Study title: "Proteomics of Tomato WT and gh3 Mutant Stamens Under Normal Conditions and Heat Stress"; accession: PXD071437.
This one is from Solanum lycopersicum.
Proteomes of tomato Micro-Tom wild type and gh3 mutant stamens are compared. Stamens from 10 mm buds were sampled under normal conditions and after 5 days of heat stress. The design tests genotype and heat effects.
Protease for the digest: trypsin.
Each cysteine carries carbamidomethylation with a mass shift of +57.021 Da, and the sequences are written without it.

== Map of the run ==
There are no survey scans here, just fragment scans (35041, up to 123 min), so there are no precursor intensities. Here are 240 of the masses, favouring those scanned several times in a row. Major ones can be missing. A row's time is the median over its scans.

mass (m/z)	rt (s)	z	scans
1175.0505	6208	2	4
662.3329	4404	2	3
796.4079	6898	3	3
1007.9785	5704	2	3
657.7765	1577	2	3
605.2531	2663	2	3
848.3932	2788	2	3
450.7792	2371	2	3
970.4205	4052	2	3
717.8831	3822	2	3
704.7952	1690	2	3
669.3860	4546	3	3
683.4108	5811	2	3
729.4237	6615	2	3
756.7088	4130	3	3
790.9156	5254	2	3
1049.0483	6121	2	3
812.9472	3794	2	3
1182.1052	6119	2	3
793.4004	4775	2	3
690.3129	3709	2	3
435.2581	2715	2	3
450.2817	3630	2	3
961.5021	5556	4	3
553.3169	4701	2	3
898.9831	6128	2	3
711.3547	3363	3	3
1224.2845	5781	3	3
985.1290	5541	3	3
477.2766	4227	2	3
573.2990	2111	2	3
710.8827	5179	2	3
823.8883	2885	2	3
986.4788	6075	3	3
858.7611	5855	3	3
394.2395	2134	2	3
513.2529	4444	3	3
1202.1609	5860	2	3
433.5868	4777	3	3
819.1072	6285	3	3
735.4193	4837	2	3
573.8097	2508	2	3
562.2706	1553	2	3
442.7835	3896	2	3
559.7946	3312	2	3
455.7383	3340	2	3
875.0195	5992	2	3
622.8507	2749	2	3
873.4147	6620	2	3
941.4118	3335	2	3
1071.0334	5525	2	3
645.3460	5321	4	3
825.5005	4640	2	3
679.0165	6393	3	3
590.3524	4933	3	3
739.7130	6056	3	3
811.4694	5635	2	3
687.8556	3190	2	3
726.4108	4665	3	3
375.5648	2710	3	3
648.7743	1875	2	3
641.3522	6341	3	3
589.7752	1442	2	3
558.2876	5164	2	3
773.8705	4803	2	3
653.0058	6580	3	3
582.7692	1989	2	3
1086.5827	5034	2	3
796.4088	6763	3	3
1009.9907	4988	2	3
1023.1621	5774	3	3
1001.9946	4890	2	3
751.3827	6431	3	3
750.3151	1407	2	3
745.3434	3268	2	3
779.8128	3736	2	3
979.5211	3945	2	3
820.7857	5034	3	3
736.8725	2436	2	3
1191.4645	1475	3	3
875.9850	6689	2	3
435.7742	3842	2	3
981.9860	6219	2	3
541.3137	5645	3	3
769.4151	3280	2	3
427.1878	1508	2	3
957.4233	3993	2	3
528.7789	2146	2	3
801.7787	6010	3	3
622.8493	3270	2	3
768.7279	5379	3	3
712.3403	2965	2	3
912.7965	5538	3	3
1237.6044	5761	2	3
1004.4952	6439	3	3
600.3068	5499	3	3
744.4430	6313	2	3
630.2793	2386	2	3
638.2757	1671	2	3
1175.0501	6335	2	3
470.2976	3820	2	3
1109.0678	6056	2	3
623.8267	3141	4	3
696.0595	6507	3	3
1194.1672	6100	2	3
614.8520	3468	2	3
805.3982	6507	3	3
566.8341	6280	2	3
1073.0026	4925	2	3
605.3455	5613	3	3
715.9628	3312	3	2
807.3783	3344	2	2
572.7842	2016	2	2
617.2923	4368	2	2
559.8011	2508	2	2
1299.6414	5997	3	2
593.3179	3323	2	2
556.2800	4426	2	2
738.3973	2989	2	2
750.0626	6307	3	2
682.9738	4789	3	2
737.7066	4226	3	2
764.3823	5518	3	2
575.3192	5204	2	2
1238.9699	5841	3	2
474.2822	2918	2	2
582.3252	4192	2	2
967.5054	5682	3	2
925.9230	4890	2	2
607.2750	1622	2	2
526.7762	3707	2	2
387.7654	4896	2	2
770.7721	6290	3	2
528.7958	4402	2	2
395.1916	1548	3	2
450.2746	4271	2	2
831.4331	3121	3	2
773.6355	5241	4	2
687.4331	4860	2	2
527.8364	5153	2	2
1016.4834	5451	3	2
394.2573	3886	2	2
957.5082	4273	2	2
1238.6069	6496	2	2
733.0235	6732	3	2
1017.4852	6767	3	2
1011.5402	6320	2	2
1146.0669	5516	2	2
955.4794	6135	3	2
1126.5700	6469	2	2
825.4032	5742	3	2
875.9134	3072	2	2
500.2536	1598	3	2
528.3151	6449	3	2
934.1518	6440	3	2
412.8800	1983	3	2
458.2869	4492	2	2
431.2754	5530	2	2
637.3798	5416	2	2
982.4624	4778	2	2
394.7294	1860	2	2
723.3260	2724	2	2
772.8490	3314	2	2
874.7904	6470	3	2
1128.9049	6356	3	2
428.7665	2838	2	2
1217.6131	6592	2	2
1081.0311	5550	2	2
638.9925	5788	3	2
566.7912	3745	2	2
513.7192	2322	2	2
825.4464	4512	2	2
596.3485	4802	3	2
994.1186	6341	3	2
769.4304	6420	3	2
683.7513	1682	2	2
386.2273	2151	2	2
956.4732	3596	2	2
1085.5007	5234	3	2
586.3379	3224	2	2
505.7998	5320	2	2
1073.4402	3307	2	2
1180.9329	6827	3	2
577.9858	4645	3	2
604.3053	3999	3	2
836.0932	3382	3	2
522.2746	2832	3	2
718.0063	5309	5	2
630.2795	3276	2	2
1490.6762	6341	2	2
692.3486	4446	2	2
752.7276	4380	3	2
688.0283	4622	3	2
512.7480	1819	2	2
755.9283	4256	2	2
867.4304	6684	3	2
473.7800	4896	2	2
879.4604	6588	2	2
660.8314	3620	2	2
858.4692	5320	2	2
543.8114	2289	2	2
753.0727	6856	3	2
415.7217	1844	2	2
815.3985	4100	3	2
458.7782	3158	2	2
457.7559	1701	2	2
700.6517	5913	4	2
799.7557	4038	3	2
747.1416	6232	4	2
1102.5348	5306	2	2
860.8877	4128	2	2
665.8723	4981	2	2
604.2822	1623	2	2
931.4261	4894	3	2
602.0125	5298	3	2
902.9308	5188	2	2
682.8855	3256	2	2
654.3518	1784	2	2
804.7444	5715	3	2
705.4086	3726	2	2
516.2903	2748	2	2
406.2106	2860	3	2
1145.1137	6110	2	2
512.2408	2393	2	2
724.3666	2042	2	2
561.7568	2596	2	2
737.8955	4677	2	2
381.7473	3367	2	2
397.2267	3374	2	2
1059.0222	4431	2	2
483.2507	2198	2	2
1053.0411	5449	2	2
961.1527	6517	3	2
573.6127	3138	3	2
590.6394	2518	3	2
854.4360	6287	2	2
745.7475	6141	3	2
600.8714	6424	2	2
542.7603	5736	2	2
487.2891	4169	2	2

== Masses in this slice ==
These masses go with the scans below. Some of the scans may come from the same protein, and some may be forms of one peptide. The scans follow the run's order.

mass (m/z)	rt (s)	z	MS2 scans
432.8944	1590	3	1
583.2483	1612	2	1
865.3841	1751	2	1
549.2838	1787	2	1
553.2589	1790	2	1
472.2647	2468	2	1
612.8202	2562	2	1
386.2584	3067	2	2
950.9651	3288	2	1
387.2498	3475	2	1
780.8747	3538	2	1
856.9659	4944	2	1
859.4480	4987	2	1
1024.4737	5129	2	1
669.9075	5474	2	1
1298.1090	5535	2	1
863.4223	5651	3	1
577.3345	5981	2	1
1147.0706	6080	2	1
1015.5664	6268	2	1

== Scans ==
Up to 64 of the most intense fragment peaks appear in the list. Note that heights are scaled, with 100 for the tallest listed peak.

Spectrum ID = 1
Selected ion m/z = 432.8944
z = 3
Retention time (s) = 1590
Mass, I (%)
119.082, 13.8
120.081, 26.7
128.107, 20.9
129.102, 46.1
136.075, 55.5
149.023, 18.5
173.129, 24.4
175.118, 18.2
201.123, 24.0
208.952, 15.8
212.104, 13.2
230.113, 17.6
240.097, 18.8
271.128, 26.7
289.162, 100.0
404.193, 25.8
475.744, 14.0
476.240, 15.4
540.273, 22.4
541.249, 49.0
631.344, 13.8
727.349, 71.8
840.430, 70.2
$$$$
Identified fragments: y1 +R at 175.12, y2 +N at 289.16, y3 +D at 404.19, y4 +H at 541.25, y4++ at 271.13, y6 +SV at 727.35, y7 +L at 840.43, b2 +VT at 201.12, y8-H2O++ at 475.74, y8-NH3++ at 476.24, y9-NH3++ at 540.27, a2 at 173.13, internal TQ-H2O at 212.10, internal TQ at 230.11
Plausible peptides:
1. VTQQLSVHDNR 99%
From: Chloride channel protein (A0A3Q7EPM6)

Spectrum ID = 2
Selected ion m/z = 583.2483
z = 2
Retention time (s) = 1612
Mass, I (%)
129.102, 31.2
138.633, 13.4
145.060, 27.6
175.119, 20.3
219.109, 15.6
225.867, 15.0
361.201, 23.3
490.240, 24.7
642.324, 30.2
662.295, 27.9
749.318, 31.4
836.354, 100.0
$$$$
Identified fragments: y1 +R at 175.12, y2 +W at 361.20, y3 +E at 490.24, y5 +GD at 662.30, y6 +S at 749.32, y7 +S at 836.35, b2 +SG at 145.06
Plausible peptides:
1. SGGQSSGDEWR 99%
From: Chloride channel protein (A0A3Q7EPM6)

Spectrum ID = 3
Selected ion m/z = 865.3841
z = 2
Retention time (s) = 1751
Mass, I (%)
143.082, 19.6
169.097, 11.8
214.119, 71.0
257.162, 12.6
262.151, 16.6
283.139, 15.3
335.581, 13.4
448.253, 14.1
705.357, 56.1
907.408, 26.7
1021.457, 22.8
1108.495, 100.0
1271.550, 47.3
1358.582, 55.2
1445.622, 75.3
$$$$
Identified fragments: y2 +SR at 262.15, y4 +SV at 448.25, y7 +GAE at 705.36, y9 +SD at 907.41, y10 +N at 1021.46, y11 +S at 1108.50, y12 +Y at 1271.55, y13 +S at 1358.58, y14 +S at 1445.62, b2 +AA at 143.08, b3 +A at 214.12
Plausible peptides:
1. AAAASSYSNSDGAESVSR 99%
From: Chloride channel protein (A0A3Q7EPM6)

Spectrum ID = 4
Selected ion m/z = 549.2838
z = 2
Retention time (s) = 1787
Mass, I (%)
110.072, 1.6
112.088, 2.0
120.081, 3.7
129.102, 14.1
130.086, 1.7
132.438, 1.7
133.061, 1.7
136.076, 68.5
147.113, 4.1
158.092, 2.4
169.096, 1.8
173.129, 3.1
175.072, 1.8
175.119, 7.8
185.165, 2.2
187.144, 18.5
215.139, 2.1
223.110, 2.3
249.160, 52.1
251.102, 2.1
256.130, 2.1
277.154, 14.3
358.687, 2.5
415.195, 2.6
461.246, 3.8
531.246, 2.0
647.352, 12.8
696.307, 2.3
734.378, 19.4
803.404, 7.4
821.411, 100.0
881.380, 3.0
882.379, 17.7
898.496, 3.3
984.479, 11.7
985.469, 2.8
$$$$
Identified fragments: y1 +R at 175.12, y4 +AQS at 461.25, y6 +VS at 647.35, y7 +S at 734.38, y8 +S at 821.41, y9 +Y at 984.48, b2 +LY at 277.15, y1-NH3 at 158.09, y5-NH3 at 531.25, y7-H2O++ at 358.69, y8-H2O at 803.40, a2 at 249.16, internal SS at 175.07, internal YS-CO at 223.11, internal YS at 251.10, R-NH3 immonium at 112.09, Y immonium at 136.08
Plausible peptides:
1. LYSSVSAQSR 99%
From: Chloride channel protein (A0A3Q7EPM6)

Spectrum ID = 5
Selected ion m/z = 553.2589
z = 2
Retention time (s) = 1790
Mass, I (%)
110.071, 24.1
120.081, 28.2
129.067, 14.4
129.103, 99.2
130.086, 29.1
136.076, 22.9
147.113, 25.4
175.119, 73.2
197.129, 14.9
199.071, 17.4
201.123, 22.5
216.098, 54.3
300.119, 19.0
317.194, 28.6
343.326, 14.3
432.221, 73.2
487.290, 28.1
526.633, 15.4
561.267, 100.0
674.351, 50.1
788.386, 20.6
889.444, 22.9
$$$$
Identified fragments: y1 +R at 175.12, y3 +AA at 317.19, y4 +D at 432.22, y5 +E at 561.27, y6 +L at 674.35, y7 +N at 788.39, y8 +T at 889.44, b2-H2O at 199.07, b3-H2O at 300.12, internal TN at 216.10
Plausible peptides:
1. ESTNLEDAAR 99%
From: a variant or close relative of Chloride channel protein (A0A3Q7EPM6)

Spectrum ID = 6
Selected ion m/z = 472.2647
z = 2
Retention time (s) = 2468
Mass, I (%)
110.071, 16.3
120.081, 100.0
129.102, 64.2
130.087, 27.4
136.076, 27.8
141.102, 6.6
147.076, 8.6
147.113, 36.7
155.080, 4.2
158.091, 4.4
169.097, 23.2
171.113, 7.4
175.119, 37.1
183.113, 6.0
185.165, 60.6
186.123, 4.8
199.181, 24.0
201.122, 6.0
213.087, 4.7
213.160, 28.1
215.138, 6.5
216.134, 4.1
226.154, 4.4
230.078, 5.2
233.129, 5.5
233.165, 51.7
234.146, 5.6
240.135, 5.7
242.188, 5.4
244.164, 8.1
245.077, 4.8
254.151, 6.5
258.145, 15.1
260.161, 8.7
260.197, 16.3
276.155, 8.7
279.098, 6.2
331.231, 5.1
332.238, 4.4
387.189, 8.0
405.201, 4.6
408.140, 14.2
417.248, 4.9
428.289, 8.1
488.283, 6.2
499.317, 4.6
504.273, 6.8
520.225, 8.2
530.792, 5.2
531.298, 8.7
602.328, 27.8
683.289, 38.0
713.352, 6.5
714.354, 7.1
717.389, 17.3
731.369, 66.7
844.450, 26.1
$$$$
Identified fragments: y1 +R at 175.12, y3 +LE at 417.25, y4 +A at 488.28, y5 +N at 602.33, y6 +E at 731.37, y7 +L at 844.45, b2 +VL at 213.16, y1-NH3 at 158.09, y6-H2O at 713.35, a2 at 185.17
Plausible peptides:
1. VLENALER 99%
From: Uncharacterized protein (LOC101248779, A0A3Q7GL72)

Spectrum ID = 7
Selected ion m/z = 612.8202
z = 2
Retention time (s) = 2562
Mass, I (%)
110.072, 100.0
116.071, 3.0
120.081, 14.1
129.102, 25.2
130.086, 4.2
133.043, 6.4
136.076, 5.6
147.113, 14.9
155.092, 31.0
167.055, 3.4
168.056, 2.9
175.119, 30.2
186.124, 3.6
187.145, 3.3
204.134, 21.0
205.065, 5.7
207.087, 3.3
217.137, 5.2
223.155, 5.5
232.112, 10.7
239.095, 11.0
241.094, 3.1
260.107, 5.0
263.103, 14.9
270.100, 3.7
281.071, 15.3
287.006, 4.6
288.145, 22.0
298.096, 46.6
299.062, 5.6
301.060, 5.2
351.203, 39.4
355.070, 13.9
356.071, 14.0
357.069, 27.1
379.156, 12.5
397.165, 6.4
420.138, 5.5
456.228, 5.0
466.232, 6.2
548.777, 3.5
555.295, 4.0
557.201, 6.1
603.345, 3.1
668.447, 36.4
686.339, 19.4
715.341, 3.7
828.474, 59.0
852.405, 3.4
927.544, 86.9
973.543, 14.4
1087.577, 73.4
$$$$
Identified fragments: y1 +R at 175.12, y6 at 668.45, y7 +C at 828.47, y8 +V at 927.54, y9 +C at 1087.58, b2 +HC at 298.10, b3 +V at 397.17, b4 +C at 557.20, b3-H2O at 379.16, a2 at 270.10, internal CV-CO at 232.11, internal CV at 260.11, internal CVC at 420.14, internal VCPV at 456.23, H immonium at 110.07, C(cam) immonium at 133.04
Plausible peptides:
1. HCVCPVVVVR 99%
From: UspA domain-containing protein (A0A3Q7HHC0)

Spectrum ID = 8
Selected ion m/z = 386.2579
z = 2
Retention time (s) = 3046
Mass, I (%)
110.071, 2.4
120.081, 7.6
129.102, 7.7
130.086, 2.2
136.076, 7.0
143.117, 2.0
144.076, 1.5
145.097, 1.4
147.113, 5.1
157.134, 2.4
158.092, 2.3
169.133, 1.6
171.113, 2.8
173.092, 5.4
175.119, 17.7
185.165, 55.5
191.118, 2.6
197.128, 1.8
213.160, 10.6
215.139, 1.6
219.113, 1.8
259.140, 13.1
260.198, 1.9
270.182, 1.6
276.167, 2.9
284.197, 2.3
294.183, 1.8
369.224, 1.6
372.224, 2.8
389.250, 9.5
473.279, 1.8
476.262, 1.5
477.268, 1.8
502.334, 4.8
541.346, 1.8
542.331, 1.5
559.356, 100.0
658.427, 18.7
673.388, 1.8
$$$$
Identified fragments: y1 +R at 175.12, y2 +T at 276.17, y3 +L at 389.25, y4 +I at 502.33, y5 +G at 559.36, y6 +V at 658.43, b2 +IV at 213.16, b3 +G at 270.18, y1-NH3 at 158.09, y2-NH3 at 259.14, y3-NH3 at 372.22, y5-H2O at 541.35, y5-NH3 at 542.33, a2 at 185.17, internal GI-CO at 143.12, internal GI at 171.11, internal LT-H2O at 197.13, internal LT at 215.14, internal GIL at 284.20
Plausible peptides:
1. IVGILTR 90%
2. LVGIITR 10%
I/L variants: identical fragment masses.
From: Chloride channel protein (A0A3Q7EPM6)

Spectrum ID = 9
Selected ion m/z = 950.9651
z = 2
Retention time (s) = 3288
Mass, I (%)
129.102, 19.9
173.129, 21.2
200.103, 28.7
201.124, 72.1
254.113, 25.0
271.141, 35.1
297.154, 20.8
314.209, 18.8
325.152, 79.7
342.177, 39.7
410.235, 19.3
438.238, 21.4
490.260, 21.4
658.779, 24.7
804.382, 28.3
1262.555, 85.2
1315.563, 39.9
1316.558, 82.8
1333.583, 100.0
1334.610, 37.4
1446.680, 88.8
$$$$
Identified fragments: y5 at 490.26, y8 +NEA at 804.38, y12 at 1262.56, y13 +A at 1333.58, y14 +L at 1446.68, b2 +QA at 200.10, b3 +A at 271.14, b4 +A at 342.18, y1-H2O at 129.10, y13-H2O at 1315.56, y13-NH3 at 1316.56, y13-NH3++ at 658.78, b3-NH3 at 254.11, b4-NH3 at 325.15, b5-NH3 at 438.24
Plausible peptides:
1. QAAALLADEDVNEAAASNK 90%
From: Chloride channel protein (A0A3Q7EPM6)

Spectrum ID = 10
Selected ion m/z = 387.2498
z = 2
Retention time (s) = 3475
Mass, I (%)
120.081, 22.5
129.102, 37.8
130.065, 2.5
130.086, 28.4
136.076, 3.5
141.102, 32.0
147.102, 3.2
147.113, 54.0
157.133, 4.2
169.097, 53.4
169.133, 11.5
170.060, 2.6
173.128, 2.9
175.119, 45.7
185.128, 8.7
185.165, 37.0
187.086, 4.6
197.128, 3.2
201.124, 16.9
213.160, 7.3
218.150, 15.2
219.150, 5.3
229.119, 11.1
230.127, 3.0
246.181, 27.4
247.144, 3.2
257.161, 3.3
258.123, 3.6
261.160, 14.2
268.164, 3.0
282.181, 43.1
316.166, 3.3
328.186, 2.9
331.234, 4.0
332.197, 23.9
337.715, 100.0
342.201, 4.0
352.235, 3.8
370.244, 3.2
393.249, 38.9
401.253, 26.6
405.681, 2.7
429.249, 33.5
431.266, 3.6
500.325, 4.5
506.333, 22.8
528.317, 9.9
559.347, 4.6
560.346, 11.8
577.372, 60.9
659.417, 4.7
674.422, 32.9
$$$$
Identified fragments: y1 +K at 147.11, y2 +V at 246.18, y3 +F at 393.25, y4 +I at 506.33, y5 +A at 577.37, y6 +P at 674.42, y6++ at 337.72, b2 +VP at 197.13, b3 +A at 268.16, b5 +IF at 528.32, y1-H2O at 129.10, y1-NH3 at 130.09, y5-NH3 at 560.35, a2 at 169.13, a5 at 500.33, internal PA-CO at 141.10, internal AI-CO at 157.13, internal PA at 169.10, internal AI at 185.13, internal FV-CO at 219.15, internal FV at 247.14, internal IF at 261.16, internal PAI at 282.18, internal AIF at 332.20, internal PAIF at 429.25, internal AIFV at 431.27, F immonium at 120.08
Plausible peptides:
1. VPAIFVK 99%
From: Nucleoside phosphorylase domain-containing protein (LOC101256428, A0A3Q7EUE8)

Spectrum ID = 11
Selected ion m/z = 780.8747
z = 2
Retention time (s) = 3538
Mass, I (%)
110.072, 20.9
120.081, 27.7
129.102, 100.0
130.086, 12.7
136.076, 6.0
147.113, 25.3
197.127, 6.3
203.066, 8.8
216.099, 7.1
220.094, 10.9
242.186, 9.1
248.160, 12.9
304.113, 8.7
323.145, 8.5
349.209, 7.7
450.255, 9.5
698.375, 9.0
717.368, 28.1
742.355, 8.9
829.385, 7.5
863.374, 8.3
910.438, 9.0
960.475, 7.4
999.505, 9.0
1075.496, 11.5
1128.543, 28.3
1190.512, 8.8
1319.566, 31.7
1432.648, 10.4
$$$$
Identified fragments: y1 +K at 147.11, y2 +T at 248.16, y3 +T at 349.21, y4 +T at 450.26, y6 +TF at 698.38, y8 +FD at 960.48, y9 +D at 1075.50, y10 +D at 1190.51, y11 +E at 1319.57, y12 +L at 1432.65, b2 +KL at 242.19, b7 at 863.37, y1-H2O at 129.10, y1-NH3 at 130.09, F immonium at 120.08
Plausible peptides:
1. KLEDDFDTFTTTK 99%
From: UspA domain-containing protein (A0A3Q7HHC0)

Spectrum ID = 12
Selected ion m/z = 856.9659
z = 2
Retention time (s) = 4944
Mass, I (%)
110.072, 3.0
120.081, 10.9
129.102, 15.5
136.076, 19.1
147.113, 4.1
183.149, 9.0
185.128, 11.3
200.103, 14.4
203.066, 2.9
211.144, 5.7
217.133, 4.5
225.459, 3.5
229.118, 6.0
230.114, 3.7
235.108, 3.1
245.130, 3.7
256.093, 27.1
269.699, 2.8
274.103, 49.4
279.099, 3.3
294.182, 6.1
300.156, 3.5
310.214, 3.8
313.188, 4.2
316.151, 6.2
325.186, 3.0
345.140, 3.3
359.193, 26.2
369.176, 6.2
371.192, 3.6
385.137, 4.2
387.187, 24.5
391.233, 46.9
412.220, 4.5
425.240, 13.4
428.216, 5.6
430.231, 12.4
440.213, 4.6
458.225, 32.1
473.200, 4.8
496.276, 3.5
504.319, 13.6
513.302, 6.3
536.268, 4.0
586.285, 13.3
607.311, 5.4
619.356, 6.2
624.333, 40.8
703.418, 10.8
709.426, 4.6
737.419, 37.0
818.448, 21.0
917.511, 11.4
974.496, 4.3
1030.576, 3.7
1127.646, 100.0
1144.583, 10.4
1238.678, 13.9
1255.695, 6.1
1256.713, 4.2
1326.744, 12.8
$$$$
Identified fragments: y1 +K at 147.11, y2 +F at 294.18, y3 +P at 391.23, y4 +I at 504.32, y6 +AQ at 703.42, y7 +D at 818.45, y8 +V at 917.51, y10 +PL at 1127.65, y11 +Q at 1255.70, y12 +A at 1326.74, b3 +ASD at 274.10, b4 +L at 387.19, b5 +A at 458.23, b6 +Q at 586.29, y1-H2O at 129.10, y11-NH3 at 1238.68, y11-H2O++ at 619.36, b3-H2O at 256.09, b4-H2O at 369.18, b5-H2O at 440.21, a4 at 359.19, a5 at 430.23, internal PL-CO at 183.15, internal LA at 185.13, internal AQ at 200.10, internal SD at 203.07, internal PL at 211.14, internal PF-CO at 217.13, internal DL at 229.12, internal PF at 245.13, internal DLA at 300.16, internal PLV at 310.21, internal LAQ at 313.19, internal SDL at 316.15, internal PLVD at 425.24, internal DLAQ at 428.22, internal PLVDA at 496.28, internal PLVDAQ at 624.33, F immonium at 120.08
Plausible peptides:
1. ASDLAQPLVDAQIPFK 99%
From: UspA domain-containing protein (A0A3Q7HHC0)

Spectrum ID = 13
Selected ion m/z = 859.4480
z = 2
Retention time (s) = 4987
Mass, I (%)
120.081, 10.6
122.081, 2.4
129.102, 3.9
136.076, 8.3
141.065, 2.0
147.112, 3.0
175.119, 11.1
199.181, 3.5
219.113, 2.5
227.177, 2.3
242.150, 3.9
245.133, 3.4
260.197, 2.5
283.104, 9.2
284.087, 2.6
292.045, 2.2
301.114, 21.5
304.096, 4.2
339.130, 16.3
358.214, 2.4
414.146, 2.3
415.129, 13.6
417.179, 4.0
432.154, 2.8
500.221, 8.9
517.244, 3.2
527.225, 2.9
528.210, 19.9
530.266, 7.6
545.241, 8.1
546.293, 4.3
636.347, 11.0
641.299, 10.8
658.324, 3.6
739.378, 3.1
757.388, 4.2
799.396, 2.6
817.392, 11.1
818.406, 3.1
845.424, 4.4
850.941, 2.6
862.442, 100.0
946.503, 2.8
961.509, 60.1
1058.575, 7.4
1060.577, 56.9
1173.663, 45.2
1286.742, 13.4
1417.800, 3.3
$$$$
Identified fragments: y1 +R at 175.12, y6 at 636.35, y8 +PE at 862.44, y9 +V at 961.51, y10 +V at 1060.58, y11 +L at 1173.66, y12 +L at 1286.74, y13 +M at 1417.80, b3 +QGD at 301.11, b4 +M at 432.15, b5 +L at 545.24, b6 +L at 658.32, b7 +V at 757.39, b3-H2O at 283.10, b3-NH3 at 284.09, b4-H2O at 414.15, b4-NH3 at 415.13, b5-H2O at 527.23, b5-NH3 at 528.21, b6-NH3 at 641.30, b7-H2O at 739.38, a5 at 517.24, prec-NH3++ at 850.94, internal LL-CO at 199.18, internal LL at 227.18, internal AAV at 242.15, internal ML at 245.13, internal GDM at 304.10, internal MLL at 358.21, internal GDML at 417.18, Y immonium at 136.08
Plausible peptides:
1. QGDMLLVVPEGYAAVR 99%
From: DUF642 domain-containing protein (LOC101262737, A0A3Q7HRC2)

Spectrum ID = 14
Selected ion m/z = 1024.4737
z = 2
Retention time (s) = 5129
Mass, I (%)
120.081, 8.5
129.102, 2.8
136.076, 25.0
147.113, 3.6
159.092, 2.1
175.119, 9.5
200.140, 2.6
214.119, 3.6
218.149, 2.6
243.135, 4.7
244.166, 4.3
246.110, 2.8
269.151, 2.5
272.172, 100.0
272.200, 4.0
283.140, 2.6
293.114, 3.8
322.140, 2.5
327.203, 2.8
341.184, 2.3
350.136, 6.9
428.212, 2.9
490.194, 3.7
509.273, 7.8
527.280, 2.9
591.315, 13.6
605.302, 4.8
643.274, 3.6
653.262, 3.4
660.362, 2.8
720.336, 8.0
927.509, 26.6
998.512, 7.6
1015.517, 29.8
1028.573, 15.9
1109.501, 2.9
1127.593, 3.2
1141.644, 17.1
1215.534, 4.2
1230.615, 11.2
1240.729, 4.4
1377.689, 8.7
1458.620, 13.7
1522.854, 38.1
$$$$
Identified fragments: y1 +R at 175.12, y2 +P at 272.17, y5 +AFD at 605.30, y6 +D at 720.34, y9 +PVV at 1015.52, y11 +SQ at 1230.62, y12 +F at 1377.69, b3 +SAY at 322.14, y9-NH3 at 998.51, b5-H2O at 490.19, b6-H2O at 653.26, internal YE at 293.11, internal YEG at 350.14, F immonium at 120.08, Y immonium at 136.08
Plausible peptides:
1. SAYEGYFSQPVVDAFDPR 90%
From: type I protein arginine methyltransferase (LOC101245653, A0A3Q7HGT1)

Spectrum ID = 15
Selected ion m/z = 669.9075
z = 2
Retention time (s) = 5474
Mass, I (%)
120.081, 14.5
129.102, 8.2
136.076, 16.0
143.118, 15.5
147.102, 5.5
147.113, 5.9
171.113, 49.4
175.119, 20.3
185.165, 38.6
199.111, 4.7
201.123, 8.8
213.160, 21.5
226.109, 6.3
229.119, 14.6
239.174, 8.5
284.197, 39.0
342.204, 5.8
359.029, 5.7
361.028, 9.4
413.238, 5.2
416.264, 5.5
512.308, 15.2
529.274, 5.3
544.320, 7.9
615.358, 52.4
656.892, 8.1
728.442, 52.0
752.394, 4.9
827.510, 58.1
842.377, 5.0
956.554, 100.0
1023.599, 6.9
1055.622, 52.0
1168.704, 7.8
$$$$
Identified fragments: y1 +R at 175.12, y3 +QI at 416.26, y4 +Q at 544.32, y5 +A at 615.36, y6 +L at 728.44, y7 +V at 827.51, y8 +E at 956.55, y9 +V at 1055.62, y10 +L at 1168.70, b2 +VA at 171.11, b3 +L at 284.20, b5 +VE at 512.31, a2 at 143.12, internal LV-CO at 185.17, internal VE-CO at 201.12, internal LV at 213.16, internal VE at 229.12, internal LVE at 342.20, internal ALVE at 413.24
Plausible peptides:
1. VALVEVLAQQIR 99%
From: Chloride channel protein (A0A3Q7EPM6)

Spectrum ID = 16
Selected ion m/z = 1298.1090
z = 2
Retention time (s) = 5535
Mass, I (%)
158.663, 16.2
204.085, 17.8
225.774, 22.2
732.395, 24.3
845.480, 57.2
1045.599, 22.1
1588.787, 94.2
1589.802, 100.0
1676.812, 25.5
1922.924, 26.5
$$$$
Identified fragments: y7 at 732.40, y8 +I at 845.48, y10 +SI at 1045.60, y15 at 1588.79, y15 iso1 at 1589.80
Plausible peptides:
1. LSTGDSLDMSPMDEASIIANDATIK 60%
From: Nucleoside phosphorylase domain-containing protein (LOC101256428, A0A3Q7EUE8), if the peptide is right

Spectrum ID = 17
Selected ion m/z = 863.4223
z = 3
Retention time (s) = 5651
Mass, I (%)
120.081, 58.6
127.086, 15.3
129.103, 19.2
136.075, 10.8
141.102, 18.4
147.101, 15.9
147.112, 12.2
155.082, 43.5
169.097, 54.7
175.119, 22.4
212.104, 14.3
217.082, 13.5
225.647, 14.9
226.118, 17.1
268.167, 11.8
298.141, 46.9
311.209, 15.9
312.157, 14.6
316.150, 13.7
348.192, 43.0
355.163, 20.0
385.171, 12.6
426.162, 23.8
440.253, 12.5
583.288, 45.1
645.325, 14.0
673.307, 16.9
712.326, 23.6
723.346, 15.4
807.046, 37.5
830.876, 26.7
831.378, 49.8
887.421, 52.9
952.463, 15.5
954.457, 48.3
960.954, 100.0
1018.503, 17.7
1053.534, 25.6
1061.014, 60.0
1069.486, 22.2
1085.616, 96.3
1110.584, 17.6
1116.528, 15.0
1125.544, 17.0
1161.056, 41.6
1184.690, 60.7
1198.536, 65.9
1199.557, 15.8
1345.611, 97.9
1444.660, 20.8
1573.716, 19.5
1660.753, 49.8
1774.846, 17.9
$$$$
Identified fragments: y1 +R at 175.12, y5 at 583.29, y6 +E at 712.33, y8 +NK at 954.46, y9 +D at 1069.49, y10 +E at 1198.54, y11 +F at 1345.61, y11++ at 673.31, y12 +V at 1444.66, y13 +E at 1573.72, y14 +S at 1660.75, y14++ at 830.88, y15++ +I at 887.42, y16++ +F at 960.95, y18++ +SL at 1061.01, y19++ +E at 1125.54, y20++ +A at 1161.06, b3 +LGP at 268.17, y19-H2O++ at 1116.53, internal GP-CO at 127.09, internal PA-CO at 141.10, internal GP at 155.08, internal PA at 169.10, internal ES at 217.08, internal GPA at 226.12, internal PAE at 298.14, internal SEV at 316.15, internal SLF at 348.19, internal GPAE at 355.16, internal PAES at 385.17, internal PAESLF at 645.33, F immonium at 120.08, Y immonium at 136.08, y14++ iso1 at 831.38
Plausible peptides:
1. LGPAESLFISEVFEDNKETGYSR 99%
From: type I protein arginine methyltransferase (LOC101245653, A0A3Q7HGT1)

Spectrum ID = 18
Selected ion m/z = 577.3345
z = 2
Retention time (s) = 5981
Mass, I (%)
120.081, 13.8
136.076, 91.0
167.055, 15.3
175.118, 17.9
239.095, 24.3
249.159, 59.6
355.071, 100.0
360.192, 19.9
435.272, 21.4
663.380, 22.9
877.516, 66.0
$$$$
Identified fragments: y1 +R at 175.12, y3 +FI at 435.27, y5 +ID at 663.38, y7 +TL at 877.52, b3-H2O at 360.19, a2 at 249.16, F immonium at 120.08, Y immonium at 136.08
Plausible peptides:
1. LYTLIDFIR 99%
From: Uncharacterized protein (LOC101248779, A0A3Q7GL72)

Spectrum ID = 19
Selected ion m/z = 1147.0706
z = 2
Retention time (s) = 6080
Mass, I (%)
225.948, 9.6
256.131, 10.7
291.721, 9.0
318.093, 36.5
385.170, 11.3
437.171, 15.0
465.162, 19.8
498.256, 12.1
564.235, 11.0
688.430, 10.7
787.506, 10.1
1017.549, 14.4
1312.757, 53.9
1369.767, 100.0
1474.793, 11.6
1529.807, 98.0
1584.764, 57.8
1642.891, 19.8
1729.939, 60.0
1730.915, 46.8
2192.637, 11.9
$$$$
Identified fragments: y6 at 688.43, y7 +V at 787.51, y9 +DD at 1017.55, y12 +PVV at 1312.76, y13 +G at 1369.77, y14 +C at 1529.81, y15 +L at 1642.89, y16 +S at 1729.94, b3 +SDD at 318.09, b4 +F at 465.16, b5 +V at 564.24, a4 at 437.17
Plausible peptides:
1. SDDFVSLCGPVVDDVTLLSVR 99%
From: DUF642 domain-containing protein (LOC101262737, A0A3Q7HRC2)

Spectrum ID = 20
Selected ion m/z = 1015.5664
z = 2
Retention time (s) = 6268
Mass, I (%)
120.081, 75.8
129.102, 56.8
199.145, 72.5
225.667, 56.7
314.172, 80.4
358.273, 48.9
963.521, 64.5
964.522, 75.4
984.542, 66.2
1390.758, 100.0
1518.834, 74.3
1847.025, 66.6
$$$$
Identified fragments: y10 at 963.52, y15 at 1390.76, y17 +GA at 1518.83, b2 +VV at 199.15, y1-H2O at 129.10, internal VVD at 314.17, F immonium at 120.08, y10 iso1 at 964.52
Plausible peptides:
1. VVVDVGAGSGILSLFAAQAGAK 60%
From: type I protein arginine methyltransferase (LOC101245653, A0A3Q7HGT1), if the peptide is right

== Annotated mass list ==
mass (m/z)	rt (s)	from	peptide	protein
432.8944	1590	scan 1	VTQQLSVHDNR	Chloride channel protein (A0A3Q7EPM6)
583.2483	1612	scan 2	SGGQSSGDEWR	Chloride channel protein (A0A3Q7EPM6)
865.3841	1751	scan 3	AAAASSYSNSDGAESVSR	Chloride channel protein (A0A3Q7EPM6)
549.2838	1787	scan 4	LYSSVSAQSR	Chloride channel protein (A0A3Q7EPM6)
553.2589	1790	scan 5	ESTNLEDAAR	a variant or close relative of Chloride channel protein (A0A3Q7EPM6)
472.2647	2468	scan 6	VLENALER	Uncharacterized protein (A0A3Q7GL72)
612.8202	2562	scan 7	HCVCPVVVVR	UspA domain-containing protein (A0A3Q7HHC0)
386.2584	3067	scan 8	IVGILTR	Chloride channel protein (A0A3Q7EPM6)
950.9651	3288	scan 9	QAAALLADEDVNEAAASNK	Chloride channel protein (A0A3Q7EPM6)
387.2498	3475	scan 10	VPAIFVK	Nucleoside phosphorylase domain-containing protein (A0A3Q7EUE8)
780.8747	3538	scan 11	KLEDDFDTFTTTK	UspA domain-containing protein (A0A3Q7HHC0)
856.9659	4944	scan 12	ASDLAQPLVDAQIPFK	UspA domain-containing protein (A0A3Q7HHC0)
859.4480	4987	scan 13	QGDMLLVVPEGYAAVR	DUF642 domain-containing protein (A0A3Q7HRC2)
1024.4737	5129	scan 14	SAYEGYFSQPVVDAFDPR	type I protein arginine methyltransferase (A0A3Q7HGT1)
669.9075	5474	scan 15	VALVEVLAQQIR	Chloride channel protein (A0A3Q7EPM6)
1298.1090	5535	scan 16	LSTGDSLDMSPMDEASIIANDATIK (uncertain)	Nucleoside phosphorylase domain-containing protein (A0A3Q7EUE8), if the peptide is right
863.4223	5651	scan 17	LGPAESLFISEVFEDNKETGYSR	type I protein arginine methyltransferase (A0A3Q7HGT1)
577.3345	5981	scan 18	LYTLIDFIR	Uncharacterized protein (A0A3Q7GL72)
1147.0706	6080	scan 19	SDDFVSLCGPVVDDVTLLSVR	DUF642 domain-containing protein (A0A3Q7HRC2)
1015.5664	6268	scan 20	VVVDVGAGSGILSLFAAQAGAK (uncertain)	type I protein arginine methyltransferase (A0A3Q7HGT1), if the peptide is right

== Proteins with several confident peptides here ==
- Scans 1, 2, 3, 4, 5, 8, 9 and 15: 8 peptides of Chloride channel protein (A0A3Q7EPM6) or of its close relatives.
- Scans 6 and 18: 2 peptides of Uncharacterized protein (LOC101248779, A0A3Q7GL72). These scans cover residues 160-168 and 319-326 of its 377 residues.
- Scans 7, 11 and 12: 3 peptides of UspA domain-containing protein (A0A3Q7HHC0). These scans cover residues 111-139 and 192-201 of its 282 residues.
- Scans 13 and 19: 2 peptides of DUF642 domain-containing protein (LOC101262737, A0A3Q7HRC2). These scans cover residues 72-87 and 345-365 of its 371 residues.
- Scans 14 and 17: 2 peptides of type I protein arginine methyltransferase (LOC101245653, A0A3Q7HGT1). These scans cover residues 69-91 and 330-347 of its 527 residues. Scan 20 may belong here too.